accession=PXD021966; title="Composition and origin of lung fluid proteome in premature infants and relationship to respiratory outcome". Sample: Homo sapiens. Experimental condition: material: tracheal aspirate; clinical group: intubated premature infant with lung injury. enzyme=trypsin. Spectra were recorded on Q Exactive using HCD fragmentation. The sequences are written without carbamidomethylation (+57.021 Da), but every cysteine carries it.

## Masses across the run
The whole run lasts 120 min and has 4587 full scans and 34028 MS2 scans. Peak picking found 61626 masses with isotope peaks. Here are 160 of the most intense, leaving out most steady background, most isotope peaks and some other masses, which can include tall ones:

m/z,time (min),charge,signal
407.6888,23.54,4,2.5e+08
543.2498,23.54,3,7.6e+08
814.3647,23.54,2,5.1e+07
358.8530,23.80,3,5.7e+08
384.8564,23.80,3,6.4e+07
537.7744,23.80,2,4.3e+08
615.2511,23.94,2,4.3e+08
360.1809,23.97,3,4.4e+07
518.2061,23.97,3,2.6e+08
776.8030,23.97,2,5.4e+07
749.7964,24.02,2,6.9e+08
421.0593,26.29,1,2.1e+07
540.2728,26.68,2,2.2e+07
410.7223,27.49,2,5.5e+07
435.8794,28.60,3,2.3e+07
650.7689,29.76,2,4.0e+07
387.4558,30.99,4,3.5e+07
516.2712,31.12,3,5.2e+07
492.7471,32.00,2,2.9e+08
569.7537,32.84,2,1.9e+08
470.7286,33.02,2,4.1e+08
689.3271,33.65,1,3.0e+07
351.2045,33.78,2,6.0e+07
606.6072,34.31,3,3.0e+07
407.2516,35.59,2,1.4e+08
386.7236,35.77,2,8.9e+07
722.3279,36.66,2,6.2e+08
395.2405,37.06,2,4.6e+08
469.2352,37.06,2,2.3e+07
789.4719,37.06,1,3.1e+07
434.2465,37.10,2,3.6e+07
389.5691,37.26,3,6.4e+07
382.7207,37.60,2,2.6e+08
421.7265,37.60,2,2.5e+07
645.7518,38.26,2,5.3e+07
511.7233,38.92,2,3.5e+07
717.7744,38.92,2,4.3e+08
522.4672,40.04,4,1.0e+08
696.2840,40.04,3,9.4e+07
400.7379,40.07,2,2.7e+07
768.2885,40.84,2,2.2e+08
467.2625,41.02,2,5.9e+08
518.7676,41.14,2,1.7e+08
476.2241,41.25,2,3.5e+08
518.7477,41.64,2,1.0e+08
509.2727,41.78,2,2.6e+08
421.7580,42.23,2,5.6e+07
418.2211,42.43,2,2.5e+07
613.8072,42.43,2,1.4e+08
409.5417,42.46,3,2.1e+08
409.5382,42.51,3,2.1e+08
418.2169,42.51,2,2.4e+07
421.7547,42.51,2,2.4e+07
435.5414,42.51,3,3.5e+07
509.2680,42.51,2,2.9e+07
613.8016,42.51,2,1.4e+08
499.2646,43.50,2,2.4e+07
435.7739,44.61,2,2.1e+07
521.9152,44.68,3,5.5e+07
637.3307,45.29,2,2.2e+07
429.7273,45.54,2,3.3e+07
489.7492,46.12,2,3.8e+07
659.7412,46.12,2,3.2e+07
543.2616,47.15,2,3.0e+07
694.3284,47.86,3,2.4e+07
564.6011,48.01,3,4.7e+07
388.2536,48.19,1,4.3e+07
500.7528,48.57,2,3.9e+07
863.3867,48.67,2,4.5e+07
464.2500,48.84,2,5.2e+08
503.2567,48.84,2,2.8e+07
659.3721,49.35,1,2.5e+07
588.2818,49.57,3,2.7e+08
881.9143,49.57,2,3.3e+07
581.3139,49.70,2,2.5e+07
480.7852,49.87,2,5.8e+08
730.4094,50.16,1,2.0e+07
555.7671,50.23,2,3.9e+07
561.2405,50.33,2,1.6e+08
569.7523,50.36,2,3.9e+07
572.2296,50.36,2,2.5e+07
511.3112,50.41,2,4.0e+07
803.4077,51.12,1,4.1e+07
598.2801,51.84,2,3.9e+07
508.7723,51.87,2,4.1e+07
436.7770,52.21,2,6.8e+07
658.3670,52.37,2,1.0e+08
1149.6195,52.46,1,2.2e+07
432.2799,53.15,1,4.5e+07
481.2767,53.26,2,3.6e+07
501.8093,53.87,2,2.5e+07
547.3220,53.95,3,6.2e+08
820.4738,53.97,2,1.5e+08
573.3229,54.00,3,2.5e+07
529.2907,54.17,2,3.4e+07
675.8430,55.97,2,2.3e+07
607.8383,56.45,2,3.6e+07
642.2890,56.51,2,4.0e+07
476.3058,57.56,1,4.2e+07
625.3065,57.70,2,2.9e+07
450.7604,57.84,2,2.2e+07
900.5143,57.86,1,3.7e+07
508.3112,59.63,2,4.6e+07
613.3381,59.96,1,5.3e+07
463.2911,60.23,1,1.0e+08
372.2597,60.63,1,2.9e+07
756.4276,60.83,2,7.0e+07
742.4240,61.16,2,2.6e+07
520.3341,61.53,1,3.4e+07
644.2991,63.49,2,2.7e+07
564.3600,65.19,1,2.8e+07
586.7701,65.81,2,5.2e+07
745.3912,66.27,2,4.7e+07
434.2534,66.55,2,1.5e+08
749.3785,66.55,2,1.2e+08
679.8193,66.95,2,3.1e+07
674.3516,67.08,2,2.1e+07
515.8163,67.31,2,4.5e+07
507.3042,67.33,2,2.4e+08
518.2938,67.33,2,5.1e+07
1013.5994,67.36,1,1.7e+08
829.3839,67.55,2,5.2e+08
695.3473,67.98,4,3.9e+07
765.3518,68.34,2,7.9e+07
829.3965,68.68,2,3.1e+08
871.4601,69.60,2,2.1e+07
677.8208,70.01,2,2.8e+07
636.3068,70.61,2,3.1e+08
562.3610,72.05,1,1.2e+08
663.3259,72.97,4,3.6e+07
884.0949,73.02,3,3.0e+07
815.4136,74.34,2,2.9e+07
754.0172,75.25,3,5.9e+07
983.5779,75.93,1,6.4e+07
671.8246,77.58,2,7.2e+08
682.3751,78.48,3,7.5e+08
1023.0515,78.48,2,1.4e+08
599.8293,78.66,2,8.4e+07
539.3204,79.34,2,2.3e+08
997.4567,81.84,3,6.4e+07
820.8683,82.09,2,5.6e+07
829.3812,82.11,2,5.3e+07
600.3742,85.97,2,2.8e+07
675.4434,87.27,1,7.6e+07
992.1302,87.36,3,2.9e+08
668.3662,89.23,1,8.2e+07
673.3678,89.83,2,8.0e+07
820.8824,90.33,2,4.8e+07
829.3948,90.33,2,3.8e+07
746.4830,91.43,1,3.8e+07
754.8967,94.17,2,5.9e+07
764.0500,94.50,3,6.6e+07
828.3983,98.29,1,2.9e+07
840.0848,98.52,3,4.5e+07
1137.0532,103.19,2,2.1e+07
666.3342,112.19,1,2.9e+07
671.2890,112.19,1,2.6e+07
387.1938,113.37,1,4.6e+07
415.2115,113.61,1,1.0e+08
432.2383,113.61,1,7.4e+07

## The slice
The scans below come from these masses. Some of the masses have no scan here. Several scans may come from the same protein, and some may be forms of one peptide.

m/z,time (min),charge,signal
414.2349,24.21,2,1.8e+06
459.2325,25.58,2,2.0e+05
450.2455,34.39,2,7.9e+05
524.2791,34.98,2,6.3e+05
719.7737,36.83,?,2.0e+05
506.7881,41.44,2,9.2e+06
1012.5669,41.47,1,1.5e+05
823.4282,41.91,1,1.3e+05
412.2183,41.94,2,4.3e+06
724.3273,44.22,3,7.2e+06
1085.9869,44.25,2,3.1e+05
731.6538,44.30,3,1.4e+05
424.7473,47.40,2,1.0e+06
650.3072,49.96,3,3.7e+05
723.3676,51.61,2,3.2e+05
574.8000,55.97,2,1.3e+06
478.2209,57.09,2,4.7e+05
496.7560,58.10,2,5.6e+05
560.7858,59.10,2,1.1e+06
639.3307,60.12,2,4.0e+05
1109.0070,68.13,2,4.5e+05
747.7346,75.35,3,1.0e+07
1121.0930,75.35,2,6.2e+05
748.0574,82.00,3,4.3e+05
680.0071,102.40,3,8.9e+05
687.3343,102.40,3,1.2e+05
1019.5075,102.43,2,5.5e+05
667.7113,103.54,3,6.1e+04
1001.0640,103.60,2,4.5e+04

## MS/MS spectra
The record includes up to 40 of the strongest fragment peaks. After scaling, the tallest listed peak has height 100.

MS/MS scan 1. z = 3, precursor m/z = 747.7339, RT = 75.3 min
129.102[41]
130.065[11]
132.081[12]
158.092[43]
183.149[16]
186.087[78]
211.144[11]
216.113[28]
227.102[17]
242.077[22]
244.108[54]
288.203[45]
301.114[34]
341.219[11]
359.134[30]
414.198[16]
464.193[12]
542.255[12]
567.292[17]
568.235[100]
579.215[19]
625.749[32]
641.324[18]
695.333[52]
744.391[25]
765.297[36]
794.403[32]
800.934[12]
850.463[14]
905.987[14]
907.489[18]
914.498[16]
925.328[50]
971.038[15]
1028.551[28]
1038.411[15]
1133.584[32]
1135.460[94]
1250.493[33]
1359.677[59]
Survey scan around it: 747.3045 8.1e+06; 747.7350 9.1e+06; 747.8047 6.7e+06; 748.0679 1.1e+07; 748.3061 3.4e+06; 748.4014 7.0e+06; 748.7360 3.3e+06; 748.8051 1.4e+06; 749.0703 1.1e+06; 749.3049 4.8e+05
What each peak is: 288.203 is y2 +LR, 695.333 is y5 +YED, 794.403 is y6 +V, 907.489 is y7 +L, 1133.584 is y9 +PE, 567.292 is y9^2+, 1359.677 is y11 +PE, 744.391 is y12^2+ +K, 800.934 is y13^2+ +L, 850.463 is y14^2+ +V, 914.498 is y15^2+ +Q, 971.038 is y16^2+ +L, 1028.551 is y17^2+ +D, 186.087 is b2 +NA, 301.114 is b3 +D, 414.198 is b4 +L, 542.255 is b5 +Q, 641.324 is b6 +V, 905.987 is y15-NH3^2+, 158.092 is a2, 227.102 is internal PE, 341.219 is internal LQV
Assignment: NADLQVLKPEPELVYEDLR, 0.99
Protein: Polymeric immunoglobulin receptor (PIGR, P01833)

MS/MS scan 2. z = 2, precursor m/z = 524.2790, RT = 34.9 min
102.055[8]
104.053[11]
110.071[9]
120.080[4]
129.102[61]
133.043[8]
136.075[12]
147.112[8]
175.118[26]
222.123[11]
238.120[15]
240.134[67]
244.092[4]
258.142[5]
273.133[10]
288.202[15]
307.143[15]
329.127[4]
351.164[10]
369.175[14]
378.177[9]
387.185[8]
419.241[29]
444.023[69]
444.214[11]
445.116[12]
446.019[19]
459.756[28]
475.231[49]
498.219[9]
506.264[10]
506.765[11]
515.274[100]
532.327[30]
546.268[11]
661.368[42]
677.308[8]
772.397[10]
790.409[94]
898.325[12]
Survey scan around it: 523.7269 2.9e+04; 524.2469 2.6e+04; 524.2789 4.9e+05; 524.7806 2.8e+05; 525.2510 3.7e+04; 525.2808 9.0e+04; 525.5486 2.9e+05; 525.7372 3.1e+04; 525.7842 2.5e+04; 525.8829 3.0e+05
What each peak is: 175.118 is y1 +R, 288.202 is y2 +L, 419.241 is y3 +M, 532.327 is y4 +L, 661.368 is y5 +E, 790.409 is y6 +E, 459.756 is y7^2+ +K, 258.142 is b2 +EK, 387.185 is b3 +E, 772.397 is y6-H2O, 240.134 is b2-H2O, 369.175 is b3-H2O, 498.219 is b4-H2O, 102.055 is a1, 515.274 is parent-H2O^2+, 104.053 is Imm-M
Assignment: EKEELMLR, 0.99
Protein: Ezrin (EZR, P15311)

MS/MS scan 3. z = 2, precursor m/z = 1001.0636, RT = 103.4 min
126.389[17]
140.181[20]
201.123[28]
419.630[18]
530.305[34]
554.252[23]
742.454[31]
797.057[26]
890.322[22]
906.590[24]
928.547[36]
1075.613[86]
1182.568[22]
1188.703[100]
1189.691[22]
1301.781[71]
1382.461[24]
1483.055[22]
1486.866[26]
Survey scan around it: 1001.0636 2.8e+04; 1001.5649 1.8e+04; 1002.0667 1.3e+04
What each peak is: 530.305 is y4, 742.454 is y6 +VI, 928.547 is y8 +SV, 1075.613 is y9 +F, 1188.703 is y10 +L, 1301.781 is y11 +L, 1486.866 is y13 +GQ, 554.252 is b6-H2O, 201.123 is a2
Assignment: DIQGTGQLLFSVVINQLR, 0.90
Protein: Polymeric immunoglobulin receptor (PIGR, P01833)

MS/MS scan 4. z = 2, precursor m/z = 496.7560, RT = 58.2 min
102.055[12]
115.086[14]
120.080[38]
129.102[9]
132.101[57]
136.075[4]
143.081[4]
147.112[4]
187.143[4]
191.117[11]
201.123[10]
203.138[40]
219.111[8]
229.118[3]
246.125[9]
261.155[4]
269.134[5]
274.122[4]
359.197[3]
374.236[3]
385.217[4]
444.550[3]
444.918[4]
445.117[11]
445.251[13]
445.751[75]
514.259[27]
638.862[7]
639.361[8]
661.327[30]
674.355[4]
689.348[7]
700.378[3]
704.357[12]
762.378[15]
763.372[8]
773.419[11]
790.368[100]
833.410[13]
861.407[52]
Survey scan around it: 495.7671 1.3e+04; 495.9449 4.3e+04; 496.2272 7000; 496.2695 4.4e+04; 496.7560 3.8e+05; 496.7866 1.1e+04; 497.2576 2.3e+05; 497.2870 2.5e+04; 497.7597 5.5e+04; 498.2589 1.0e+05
What each peak is: 132.101 is y1 +L, 203.138 is y2 +A, 385.217 is b3 +RID, 514.259 is b4 +E, 661.327 is b5 +F, 790.368 is b6 +E, 861.407 is b7 +A, 762.378 is a6, 833.410 is a7, 201.123 is internal ID-CO, 229.118 is internal ID, 102.055 is Imm-E, 120.080 is Imm-F
Assignment: RIDEFEAL, 0.98
Protein: Ezrin (EZR, P15311)

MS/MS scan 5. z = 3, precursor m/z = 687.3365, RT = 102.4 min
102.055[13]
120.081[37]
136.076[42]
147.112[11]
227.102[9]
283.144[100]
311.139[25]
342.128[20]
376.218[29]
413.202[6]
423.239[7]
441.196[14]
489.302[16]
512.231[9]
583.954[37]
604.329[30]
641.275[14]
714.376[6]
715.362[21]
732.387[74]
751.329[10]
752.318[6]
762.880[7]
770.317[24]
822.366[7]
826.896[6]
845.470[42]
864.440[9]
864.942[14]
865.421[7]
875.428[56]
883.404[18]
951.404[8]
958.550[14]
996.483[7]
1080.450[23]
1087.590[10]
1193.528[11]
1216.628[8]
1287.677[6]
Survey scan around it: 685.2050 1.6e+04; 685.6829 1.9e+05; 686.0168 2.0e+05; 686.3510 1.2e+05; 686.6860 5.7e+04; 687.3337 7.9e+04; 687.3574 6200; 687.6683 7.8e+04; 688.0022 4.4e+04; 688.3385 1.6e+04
What each peak is: 147.112 is y1 +K, 376.218 is y3 +TQ, 489.302 is y4 +I, 604.329 is y5 +D, 732.387 is y6 +Q, 845.470 is y7 +I, 423.239 is y7^2+, 958.550 is y8 +L, 1087.590 is y9 +E, 1216.628 is y10 +E, 1287.677 is y11 +A, 826.896 is y14^2+ +ED(na)V, 875.428 is y15^2+ +P, 583.954 is y15^3+, 311.139 is b2 +FY, 714.376 is y6-H2O, 715.362 is y6-NH3, 283.144 is a2, 227.102 is internal PE, 102.055 is Imm-E, 120.081 is Imm-F, 136.076 is Imm-Y
Assignment: FYPEDVAEELIQDITQK plus a sodium ion in place of a proton (+21.982 Da), site not determined, 0.90
Protein: Ezrin (EZR, P15311)

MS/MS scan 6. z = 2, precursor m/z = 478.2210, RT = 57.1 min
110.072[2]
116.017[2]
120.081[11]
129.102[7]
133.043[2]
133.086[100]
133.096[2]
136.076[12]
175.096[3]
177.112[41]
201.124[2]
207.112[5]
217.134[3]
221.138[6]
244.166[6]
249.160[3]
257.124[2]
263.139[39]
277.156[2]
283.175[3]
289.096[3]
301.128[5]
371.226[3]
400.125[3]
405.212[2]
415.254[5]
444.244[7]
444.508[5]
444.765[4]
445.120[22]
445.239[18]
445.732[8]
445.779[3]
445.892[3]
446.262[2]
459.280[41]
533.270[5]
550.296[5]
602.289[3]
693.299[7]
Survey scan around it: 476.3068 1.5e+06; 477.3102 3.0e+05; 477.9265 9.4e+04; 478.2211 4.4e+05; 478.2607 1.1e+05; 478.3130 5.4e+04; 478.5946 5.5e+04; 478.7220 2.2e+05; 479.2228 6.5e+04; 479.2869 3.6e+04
What each peak is: no ion series assigned
Assignment: unassigned

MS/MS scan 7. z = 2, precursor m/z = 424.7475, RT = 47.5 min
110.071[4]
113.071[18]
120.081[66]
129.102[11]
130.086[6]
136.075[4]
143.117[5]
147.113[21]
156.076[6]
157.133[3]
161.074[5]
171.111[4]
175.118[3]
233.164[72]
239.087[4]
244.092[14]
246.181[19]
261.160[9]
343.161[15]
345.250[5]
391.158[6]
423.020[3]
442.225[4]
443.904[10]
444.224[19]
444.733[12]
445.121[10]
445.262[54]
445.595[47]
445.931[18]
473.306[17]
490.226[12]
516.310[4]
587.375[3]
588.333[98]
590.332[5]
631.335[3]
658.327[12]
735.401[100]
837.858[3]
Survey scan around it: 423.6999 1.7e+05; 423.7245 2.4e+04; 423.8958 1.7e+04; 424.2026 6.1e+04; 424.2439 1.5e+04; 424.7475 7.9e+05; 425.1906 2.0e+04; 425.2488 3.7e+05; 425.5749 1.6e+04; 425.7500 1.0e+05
What each peak is: 147.113 is y1 +K, 246.181 is y2 +V, 345.250 is y3 +V, 473.306 is y4 +Q, 588.333 is y5 +D, 735.401 is y6 +F, 261.160 is b2 +LF, 129.102 is y1-H2O, 130.086 is y1-NH3, 233.164 is a2, 244.092 is internal DQ, 343.161 is internal DQV, 391.158 is internal FDQ, 442.225 is internal DQVV, 490.226 is internal FDQV, 120.081 is Imm-F
Assignment: LFDQVVK, 0.99
Protein: Ezrin (EZR, P15311) (or a close relative)

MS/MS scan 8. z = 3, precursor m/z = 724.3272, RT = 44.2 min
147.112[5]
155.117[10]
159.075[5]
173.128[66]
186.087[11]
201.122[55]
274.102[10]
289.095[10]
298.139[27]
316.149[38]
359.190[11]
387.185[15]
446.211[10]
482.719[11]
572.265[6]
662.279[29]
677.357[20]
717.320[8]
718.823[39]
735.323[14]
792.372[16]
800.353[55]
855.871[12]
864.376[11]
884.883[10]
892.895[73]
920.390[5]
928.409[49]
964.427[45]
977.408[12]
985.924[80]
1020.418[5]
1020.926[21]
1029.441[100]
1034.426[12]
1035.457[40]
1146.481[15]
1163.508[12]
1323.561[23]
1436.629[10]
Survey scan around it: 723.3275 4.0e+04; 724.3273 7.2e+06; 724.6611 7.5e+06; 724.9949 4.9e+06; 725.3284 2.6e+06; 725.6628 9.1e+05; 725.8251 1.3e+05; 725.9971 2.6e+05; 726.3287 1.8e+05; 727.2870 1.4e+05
What each peak is: 147.112 is y1 +K, 677.357 is y6, 792.372 is y7 +D, 964.427 is y9 +GD, 482.719 is y9^2+, 1035.457 is y10 +A, 1163.508 is y11 +Q, 1323.561 is y12 +C, 662.279 is y12^2+, 1436.629 is y13 +L, 718.823 is y13^2+, 800.353 is y14^2+ +Y, 864.376 is y15^2+ +Q, 892.895 is y16^2+ +G, 928.409 is y17^2+ +A, 985.924 is y18^2+ +D, 1029.441 is y19^2+ +S, 201.122 is b2 +LS, 316.149 is b3 +D, 387.185 is b4 +A, 572.265 is b6 +GQ, 735.323 is b7 +Y, 1146.481 is y11-NH3, 855.871 is y15-NH3^2+, 977.408 is y18-NH3^2+, 1020.926 is y19-NH3^2+, 298.139 is b3-H2O, 717.320 is b7-H2O, 173.128 is a2, 359.190 is a4, 186.087 is internal GQ, 274.102 is internal SDA, 289.095 is internal CQ
Assignment: LSDAGQYLCQAGDDSNSNKK, 0.99
Protein: Polymeric immunoglobulin receptor (PIGR, P01833)

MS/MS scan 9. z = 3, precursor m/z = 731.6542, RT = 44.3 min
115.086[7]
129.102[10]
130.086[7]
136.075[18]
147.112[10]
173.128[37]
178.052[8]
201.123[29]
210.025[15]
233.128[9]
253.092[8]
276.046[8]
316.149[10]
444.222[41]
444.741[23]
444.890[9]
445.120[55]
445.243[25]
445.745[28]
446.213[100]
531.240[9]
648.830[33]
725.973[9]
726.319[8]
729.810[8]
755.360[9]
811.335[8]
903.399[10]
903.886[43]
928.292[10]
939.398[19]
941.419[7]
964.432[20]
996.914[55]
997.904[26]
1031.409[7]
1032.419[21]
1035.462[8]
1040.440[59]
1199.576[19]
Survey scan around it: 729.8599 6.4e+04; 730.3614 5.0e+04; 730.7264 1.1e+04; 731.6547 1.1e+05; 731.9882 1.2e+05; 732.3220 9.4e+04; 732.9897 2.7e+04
What each peak is: no ion series assigned
Assignment: unknown

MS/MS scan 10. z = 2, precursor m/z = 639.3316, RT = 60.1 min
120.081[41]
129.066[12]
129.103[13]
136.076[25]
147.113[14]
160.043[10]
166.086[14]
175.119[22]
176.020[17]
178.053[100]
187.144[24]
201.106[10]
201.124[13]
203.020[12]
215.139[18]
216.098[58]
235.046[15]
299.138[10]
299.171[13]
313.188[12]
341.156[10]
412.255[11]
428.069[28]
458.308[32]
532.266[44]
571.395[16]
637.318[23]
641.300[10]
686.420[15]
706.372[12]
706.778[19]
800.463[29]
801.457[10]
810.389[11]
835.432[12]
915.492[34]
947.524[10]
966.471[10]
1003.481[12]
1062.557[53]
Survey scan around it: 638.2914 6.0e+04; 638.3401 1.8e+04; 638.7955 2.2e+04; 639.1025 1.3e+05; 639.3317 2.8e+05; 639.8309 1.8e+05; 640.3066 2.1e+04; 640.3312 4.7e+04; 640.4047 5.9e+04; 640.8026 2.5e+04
What each peak is: 175.119 is y1 +R, 458.308 is y4 +ALV, 571.395 is y5 +I, 686.420 is y6 +D, 800.463 is y7 +N, 915.492 is y8 +D, 1062.557 is y9 +F, 216.098 is b2 +TN, 120.081 is Imm-F
Assignment: TNFDNDIALVR, 0.99
Protein: Complement C1s subcomponent (C1S, P09871)

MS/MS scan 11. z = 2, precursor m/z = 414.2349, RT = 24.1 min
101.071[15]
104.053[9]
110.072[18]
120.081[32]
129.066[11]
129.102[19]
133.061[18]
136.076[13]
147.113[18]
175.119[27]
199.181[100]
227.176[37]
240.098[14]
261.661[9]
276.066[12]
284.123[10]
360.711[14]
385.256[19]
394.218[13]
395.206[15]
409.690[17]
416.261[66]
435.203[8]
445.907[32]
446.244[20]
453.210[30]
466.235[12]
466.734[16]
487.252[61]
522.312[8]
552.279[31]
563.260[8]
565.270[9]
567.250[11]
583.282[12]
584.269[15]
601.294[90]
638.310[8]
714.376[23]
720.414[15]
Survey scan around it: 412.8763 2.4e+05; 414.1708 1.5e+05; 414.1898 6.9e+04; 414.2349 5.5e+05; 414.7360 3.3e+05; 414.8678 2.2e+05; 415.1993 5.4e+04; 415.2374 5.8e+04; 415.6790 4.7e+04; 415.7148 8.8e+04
What each peak is: 147.113 is y1 +K, 487.252 is y4 +PQD, 601.294 is y5 +N, 714.376 is y6 +L, 227.176 is b2 +LL, 129.102 is y1-H2O, 583.282 is y5-H2O, 584.269 is y5-NH3, 199.181 is a2, 101.071 is Imm-Q
Assignment: LLNPQDK, 0.95
Protein: Polymeric immunoglobulin receptor (PIGR, P01833)

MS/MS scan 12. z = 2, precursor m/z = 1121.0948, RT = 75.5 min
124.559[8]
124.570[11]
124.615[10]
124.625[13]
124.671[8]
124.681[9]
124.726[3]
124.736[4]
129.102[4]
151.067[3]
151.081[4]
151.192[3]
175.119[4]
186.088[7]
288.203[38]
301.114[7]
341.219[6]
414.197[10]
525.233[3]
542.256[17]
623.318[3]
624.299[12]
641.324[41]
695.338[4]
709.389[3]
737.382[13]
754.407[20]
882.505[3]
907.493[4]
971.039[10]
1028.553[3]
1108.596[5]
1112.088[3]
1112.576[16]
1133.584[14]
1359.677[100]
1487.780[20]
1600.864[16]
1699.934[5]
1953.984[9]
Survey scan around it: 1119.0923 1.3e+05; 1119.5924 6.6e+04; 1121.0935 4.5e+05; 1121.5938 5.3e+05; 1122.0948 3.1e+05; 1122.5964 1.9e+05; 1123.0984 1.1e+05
Same neutral mass as scan 1, in a different charge state and at about the same time. Recurring here: that scan's b6, y2, y5, y7, y9, y11, y16^2+ and y17^2+.
What each peak is: 175.119 is y1 +R, 288.203 is y2 +L, 695.338 is y5 +YED, 907.493 is y7 +LV, 1133.584 is y9 +PE, 1359.677 is y11 +PE, 1487.780 is y12 +K, 1600.864 is y13 +L, 1699.934 is y14 +V, 971.039 is y16^2+ +LQ, 1028.553 is y17^2+ +D, 186.088 is b2 +NA, 301.114 is b3 +D, 414.197 is b4 +L, 542.256 is b5 +Q, 641.324 is b6 +V, 754.407 is b7 +L, 882.505 is b8 +K, 1108.596 is b10 +PE, 1953.984 is b17, 525.233 is b5-NH3, 623.318 is b6-H2O, 624.299 is b6-NH3, 737.382 is b7-NH3, 1112.088 is parent-H2O^2+, 1112.576 is parent-NH3^2+, 341.219 is internal LQV
Assignment: NADLQVLKPEPELVYEDLR, 0.99
Protein: Polymeric immunoglobulin receptor (PIGR, P01833)

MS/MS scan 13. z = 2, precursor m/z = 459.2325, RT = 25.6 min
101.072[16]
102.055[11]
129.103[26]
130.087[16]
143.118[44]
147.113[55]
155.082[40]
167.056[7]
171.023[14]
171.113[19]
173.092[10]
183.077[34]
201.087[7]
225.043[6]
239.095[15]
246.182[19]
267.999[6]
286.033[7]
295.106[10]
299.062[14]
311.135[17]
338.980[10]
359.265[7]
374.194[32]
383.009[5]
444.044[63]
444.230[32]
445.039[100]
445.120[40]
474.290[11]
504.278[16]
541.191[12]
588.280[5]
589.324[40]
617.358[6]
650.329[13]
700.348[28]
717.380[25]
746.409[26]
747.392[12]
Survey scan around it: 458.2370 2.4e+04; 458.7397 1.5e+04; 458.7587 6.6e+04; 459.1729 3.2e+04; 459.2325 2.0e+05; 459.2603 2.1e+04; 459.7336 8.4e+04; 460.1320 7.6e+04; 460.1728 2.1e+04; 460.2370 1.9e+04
What each peak is: 147.113 is y1 +K, 246.182 is y2 +V, 359.265 is y3 +L, 474.290 is y4 +D, 589.324 is y5 +D, 717.380 is y6 +Q, 201.087 is b2 +EA, 129.103 is y1-H2O, 130.087 is y1-NH3, 700.348 is y6-NH3, 183.077 is b2-H2O, 311.135 is b3-H2O, 541.191 is b5-H2O, 102.055 is a1, 173.092 is a2, 101.072 is Imm-Q
Assignment: EAQDDLVK, 0.99
Protein: Ezrin (EZR, P15311)

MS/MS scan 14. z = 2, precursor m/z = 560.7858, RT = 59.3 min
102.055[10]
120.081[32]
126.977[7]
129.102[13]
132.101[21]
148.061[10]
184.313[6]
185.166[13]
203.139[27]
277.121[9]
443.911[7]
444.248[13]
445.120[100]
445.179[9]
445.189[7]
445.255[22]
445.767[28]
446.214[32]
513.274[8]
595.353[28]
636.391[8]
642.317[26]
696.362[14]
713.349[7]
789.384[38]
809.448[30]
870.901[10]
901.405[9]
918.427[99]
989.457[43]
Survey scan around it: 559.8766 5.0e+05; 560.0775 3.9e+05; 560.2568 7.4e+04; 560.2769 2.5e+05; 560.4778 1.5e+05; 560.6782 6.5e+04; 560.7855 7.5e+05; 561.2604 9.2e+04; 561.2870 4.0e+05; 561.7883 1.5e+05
Against scan 4, the neutral mass is about 128.06 Da heavier. Shared peaks include scan 4's y1 and y2. Shifted by that mass: that scan's b3 to 513.274 (b4 here), b4 to 642.317 (b5 here), b5 to 789.384 (b6 here), b6 to 918.427 (b7 here), b7 to 989.457 (b8 here).
What each peak is: 132.101 is y1 +L, 203.139 is y2 +A, 513.274 is b4, 642.317 is b5 +E, 789.384 is b6 +F, 918.427 is b7 +E, 989.457 is b8 +A, 901.405 is b7-NH3, 102.055 is Imm-E, 120.081 is Imm-F
Assignment: QRIDEFEAL, 0.99
Protein: Ezrin (EZR, P15311)

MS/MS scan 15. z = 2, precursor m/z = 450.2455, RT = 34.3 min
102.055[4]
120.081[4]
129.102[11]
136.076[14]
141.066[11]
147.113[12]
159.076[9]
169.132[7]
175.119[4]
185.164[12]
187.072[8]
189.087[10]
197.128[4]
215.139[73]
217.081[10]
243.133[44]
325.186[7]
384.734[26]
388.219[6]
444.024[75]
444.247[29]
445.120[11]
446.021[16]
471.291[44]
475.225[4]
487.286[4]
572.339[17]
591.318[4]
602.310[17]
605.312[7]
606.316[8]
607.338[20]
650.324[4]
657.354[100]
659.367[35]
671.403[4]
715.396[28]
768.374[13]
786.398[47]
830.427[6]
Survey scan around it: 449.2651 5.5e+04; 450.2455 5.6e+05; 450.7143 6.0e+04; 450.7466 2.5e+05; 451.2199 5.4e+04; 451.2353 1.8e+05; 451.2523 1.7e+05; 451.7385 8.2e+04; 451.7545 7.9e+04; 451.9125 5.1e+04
What each peak is: 147.113 is y1 +K, 471.291 is y4 +PNL, 657.354 is y6 +GE, 786.398 is y7 +E, 243.133 is b2 +IE, 129.102 is y1-H2O, 215.139 is a2, 159.076 is internal EG-CO, 187.072 is internal EG, 325.186 is internal PNL, 102.055 is Imm-E
Assignment: IEGEPNLK, 0.95
Protein: Polymeric immunoglobulin receptor (PIGR, P01833)

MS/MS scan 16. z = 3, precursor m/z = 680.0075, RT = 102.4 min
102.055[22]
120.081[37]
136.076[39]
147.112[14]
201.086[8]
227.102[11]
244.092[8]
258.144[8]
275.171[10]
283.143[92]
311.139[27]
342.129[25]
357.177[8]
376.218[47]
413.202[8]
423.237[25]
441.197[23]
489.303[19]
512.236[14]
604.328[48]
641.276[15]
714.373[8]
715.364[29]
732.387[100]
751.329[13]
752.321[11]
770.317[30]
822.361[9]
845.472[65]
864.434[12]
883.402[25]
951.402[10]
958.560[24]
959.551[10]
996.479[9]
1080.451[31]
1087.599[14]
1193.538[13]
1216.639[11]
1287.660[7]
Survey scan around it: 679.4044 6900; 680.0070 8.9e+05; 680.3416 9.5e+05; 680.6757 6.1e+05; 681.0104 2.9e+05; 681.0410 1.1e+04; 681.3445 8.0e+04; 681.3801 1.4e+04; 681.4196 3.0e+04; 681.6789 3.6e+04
Relative to scan 5, the neutral mass is about 21.99 Da lighter. Shared peaks include scan 5's y4, y5, y6, y7, y7^2+, y8, y9 and y10. Shifted by that mass, divided by the ion's charge: that scan's y15^2+ to 864.434.
What each peak is: 147.112 is y1 +K, 275.171 is y2 +Q, 376.218 is y3 +T, 489.303 is y4 +I, 604.328 is y5 +D, 732.387 is y6 +Q, 845.472 is y7 +I, 423.237 is y7^2+, 958.560 is y8 +L, 1087.599 is y9 +E, 1216.639 is y10 +E, 864.434 is y15^2+, 311.139 is b2 +FY, 751.329 is b6, 822.361 is b7 +A, 951.402 is b8 +E, 1080.451 is b9 +E, 1193.538 is b10 +L, 258.144 is y2-NH3, 714.373 is y6-H2O, 715.364 is y6-NH3, 283.143 is a2, 201.086 is internal AE, 227.102 is internal PE, 244.092 is internal QD, 342.129 is internal PED, 357.177 is internal IQD, 441.197 is internal PEDV, 512.236 is internal PEDVA, 641.276 is internal PEDVAE, 102.055 is Imm-E, 120.081 is Imm-F, 136.076 is Imm-Y
Assignment: FYPEDVAEELIQDITQK, 0.99
Protein: Ezrin (EZR, P15311)

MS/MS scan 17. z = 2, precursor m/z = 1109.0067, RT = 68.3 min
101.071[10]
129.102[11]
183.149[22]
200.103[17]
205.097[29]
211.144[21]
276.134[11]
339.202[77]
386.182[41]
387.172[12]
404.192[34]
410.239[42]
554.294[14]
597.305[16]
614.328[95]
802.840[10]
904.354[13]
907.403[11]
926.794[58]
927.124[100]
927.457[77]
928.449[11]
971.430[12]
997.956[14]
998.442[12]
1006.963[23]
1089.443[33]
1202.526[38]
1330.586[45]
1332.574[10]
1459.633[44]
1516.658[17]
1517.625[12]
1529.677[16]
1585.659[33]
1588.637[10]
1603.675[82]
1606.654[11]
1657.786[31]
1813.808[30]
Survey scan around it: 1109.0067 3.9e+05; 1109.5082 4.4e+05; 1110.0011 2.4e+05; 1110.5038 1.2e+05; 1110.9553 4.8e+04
What each peak is: 205.097 is y1 +W, 276.134 is y2 +A, 404.192 is y3 +Q, 614.328 is y5 +PI, 904.354 is b8, 1089.443 is b10 +GQ, 1202.526 is b11 +L, 1330.586 is b12 +Q, 1459.633 is b13 +E, 1516.658 is b14 +G, 1603.675 is b15 +S, 1813.808 is b17 +PI, 907.403 is b17^2+, 971.430 is b18^2+ +Q, 1006.963 is b19^2+ +A, 386.182 is y3-H2O, 387.172 is y3-NH3, 597.305 is y5-NH3, 998.442 is y9-NH3, 1585.659 is b15-H2O, 997.956 is b19-H2O^2+, 183.149 is internal PI-CO, 200.103 is internal QA, 211.144 is internal PI, 339.202 is internal PIQ, 410.239 is internal PIQA, 101.071 is Imm-Q
Assignment: YLCGAHSDGQLQEGSPIQAW, 0.99
Protein: Polymeric immunoglobulin receptor (PIGR, P01833)

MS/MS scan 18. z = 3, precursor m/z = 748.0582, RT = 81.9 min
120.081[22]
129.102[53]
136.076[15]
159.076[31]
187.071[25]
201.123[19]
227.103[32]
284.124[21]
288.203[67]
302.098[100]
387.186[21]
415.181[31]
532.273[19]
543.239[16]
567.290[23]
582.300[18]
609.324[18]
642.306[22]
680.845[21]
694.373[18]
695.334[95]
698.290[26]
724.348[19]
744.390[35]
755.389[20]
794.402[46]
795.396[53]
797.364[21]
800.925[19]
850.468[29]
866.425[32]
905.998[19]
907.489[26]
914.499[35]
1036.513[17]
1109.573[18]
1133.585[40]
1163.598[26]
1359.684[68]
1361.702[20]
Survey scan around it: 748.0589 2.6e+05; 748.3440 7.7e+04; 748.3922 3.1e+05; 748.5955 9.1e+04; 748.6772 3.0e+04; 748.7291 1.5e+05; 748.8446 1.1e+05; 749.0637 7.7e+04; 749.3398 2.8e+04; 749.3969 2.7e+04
Compared with scan 1, this peptide measures about 0.97 Da heavier. Recurring here: scan 1's y7, y9, y9^2+, y11, y12^2+, y13^2+, y14^2+ and y15^2+. Moved by the same mass: scan 1's b4 to 415.181, b5 to 543.239, b6 to 642.306.
What each peak is: 288.203 is y2 +LR, 532.273 is y4 +ED, 695.334 is y5 +Y, 794.402 is y6 +V, 907.489 is y7 +L, 1036.513 is y8 +E, 1133.585 is y9 +P, 567.290 is y9^2+, 1359.684 is y11 +PE, 744.390 is y12^2+ +K, 800.925 is y13^2+ +L, 850.468 is y14^2+ +V, 914.499 is y15^2+ +Q, 187.071 is b2 +N(deam)A, 302.098 is b3 +D, 415.181 is b4 +L, 543.239 is b5 +Q, 642.306 is b6 +V, 755.389 is b7 +L, 1109.573 is b10 +KPE, 905.998 is y15-NH3^2+, 159.076 is a2, 387.186 is a4, 227.103 is internal PE, 136.076 is Imm-Y
Assignment: N(deam)ADLQVLKPEPELVYEDLR, 0.98
Protein: Polymeric immunoglobulin receptor (PIGR, P01833)

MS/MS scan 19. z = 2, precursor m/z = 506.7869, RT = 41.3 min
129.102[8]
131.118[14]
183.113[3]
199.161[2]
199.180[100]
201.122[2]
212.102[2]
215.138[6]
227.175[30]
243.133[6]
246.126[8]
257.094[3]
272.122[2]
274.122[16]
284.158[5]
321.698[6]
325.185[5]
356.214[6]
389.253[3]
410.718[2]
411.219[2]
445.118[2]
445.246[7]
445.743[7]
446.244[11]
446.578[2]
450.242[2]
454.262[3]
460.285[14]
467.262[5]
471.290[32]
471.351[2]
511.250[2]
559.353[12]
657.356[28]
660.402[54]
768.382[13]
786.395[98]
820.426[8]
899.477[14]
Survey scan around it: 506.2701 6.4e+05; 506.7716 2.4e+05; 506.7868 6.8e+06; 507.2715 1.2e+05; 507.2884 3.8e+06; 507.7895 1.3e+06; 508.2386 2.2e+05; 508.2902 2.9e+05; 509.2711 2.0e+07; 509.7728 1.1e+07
Relative to scan 15, this peptide measures about 113.08 Da heavier. Recurring here: that scan's y4, y6 and y7. Moved by the same mass: that scan's b2 to 356.214 (b3 here).
What each peak is: 471.290 is y4, 657.356 is y6 +GE, 786.395 is y7 +E, 899.477 is y8 +I, 450.242 is y8^2+, 227.175 is b2 +II, 356.214 is b3 +E, 129.102 is y1-H2O, 454.262 is y4-NH3, 768.382 is y7-H2O, 199.180 is a2, 212.102 is internal PN, 215.138 is internal IE-CO, 243.133 is internal IE, 325.185 is internal PNL
Assignment: IIEGEPNLK, 0.99
Protein: Polymeric immunoglobulin receptor (PIGR, P01833)

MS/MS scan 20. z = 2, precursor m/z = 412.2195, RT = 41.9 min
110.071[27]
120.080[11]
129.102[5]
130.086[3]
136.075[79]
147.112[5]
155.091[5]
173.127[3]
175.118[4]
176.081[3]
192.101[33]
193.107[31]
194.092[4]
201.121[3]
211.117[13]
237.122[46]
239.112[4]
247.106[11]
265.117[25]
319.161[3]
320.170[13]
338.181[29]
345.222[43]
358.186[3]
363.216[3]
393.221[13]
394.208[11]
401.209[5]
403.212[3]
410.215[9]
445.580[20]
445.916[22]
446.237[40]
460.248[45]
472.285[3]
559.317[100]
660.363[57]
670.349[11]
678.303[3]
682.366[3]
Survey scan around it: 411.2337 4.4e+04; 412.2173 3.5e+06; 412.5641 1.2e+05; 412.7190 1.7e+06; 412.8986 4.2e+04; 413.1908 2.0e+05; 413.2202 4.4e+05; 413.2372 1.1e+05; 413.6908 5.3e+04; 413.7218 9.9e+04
What each peak is: 175.118 is y1 +R, 345.222 is y3 +LG, 460.248 is y4 +D, 559.317 is y5 +V, 660.363 is y6 +T, 265.117 is b2 +YT, 247.106 is b2-H2O, 237.122 is a2, 403.212 is parent-H2O^2+, 173.127 is internal TV-CO, 201.121 is internal TV, 136.075 is Imm-Y
Assignment: YTVDLGR, 0.99
Protein: Polymeric immunoglobulin receptor (PIGR, P01833)

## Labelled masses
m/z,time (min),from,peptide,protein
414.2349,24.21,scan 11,LLNPQDK,PIGR
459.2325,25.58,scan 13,EAQDDLVK,EZR
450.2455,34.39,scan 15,IEGEPNLK,PIGR
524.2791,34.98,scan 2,EKEELMLR,EZR
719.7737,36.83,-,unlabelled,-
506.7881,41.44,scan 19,IIEGEPNLK,PIGR
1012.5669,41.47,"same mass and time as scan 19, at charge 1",IIEGEPNLK,PIGR
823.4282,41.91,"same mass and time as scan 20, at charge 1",YTVDLGR,PIGR
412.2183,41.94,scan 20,YTVDLGR,PIGR
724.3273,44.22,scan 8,LSDAGQYLCQAGDDSNSNKK,PIGR
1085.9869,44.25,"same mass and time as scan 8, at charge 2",LSDAGQYLCQAGDDSNSNKK,PIGR
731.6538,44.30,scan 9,unlabelled,-
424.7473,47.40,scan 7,LFDQVVK,EZR (or a close relative)
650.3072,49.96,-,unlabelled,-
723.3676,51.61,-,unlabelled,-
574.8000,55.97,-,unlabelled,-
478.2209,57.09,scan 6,unlabelled,-
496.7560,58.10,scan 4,RIDEFEAL,EZR
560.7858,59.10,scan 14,QRIDEFEAL,EZR
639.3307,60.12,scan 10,TNFDNDIALVR,C1S
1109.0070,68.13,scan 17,YLCGAHSDGQLQEGSPIQAW,PIGR
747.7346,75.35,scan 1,NADLQVLKPEPELVYEDLR,PIGR
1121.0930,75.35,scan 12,NADLQVLKPEPELVYEDLR,PIGR
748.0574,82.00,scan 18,N(deam)ADLQVLKPEPELVYEDLR,PIGR
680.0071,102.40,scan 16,FYPEDVAEELIQDITQK,EZR
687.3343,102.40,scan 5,"FYPEDVAEELIQDITQK, carrying a sodium ion in place of a proton (+21.982 Da) at an undetermined site",EZR
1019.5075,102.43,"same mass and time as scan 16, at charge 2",FYPEDVAEELIQDITQK,EZR
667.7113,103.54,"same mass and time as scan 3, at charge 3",DIQGTGQLLFSVVINQLR,PIGR
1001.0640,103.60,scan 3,DIQGTGQLLFSVVINQLR,PIGR

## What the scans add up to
- Scans 1, 3, 8, 11, 12, 15, 17, 18, 19 and 20: 8 peptides of Polymeric immunoglobulin receptor (PIGR, P01833). These scans cover residues 140-146, 194-250, 298-304, 323-342 and 457-465 of its 764 residues.
- Scans 2, 4, 5, 7, 13, 14 and 16: 6 peptides of Ezrin (EZR, P15311). These scans cover residues 29-35, 84-100, 343-350, 451-458 and 578-586 of its 586 residues. 1 of the peptides could also come from a close relative.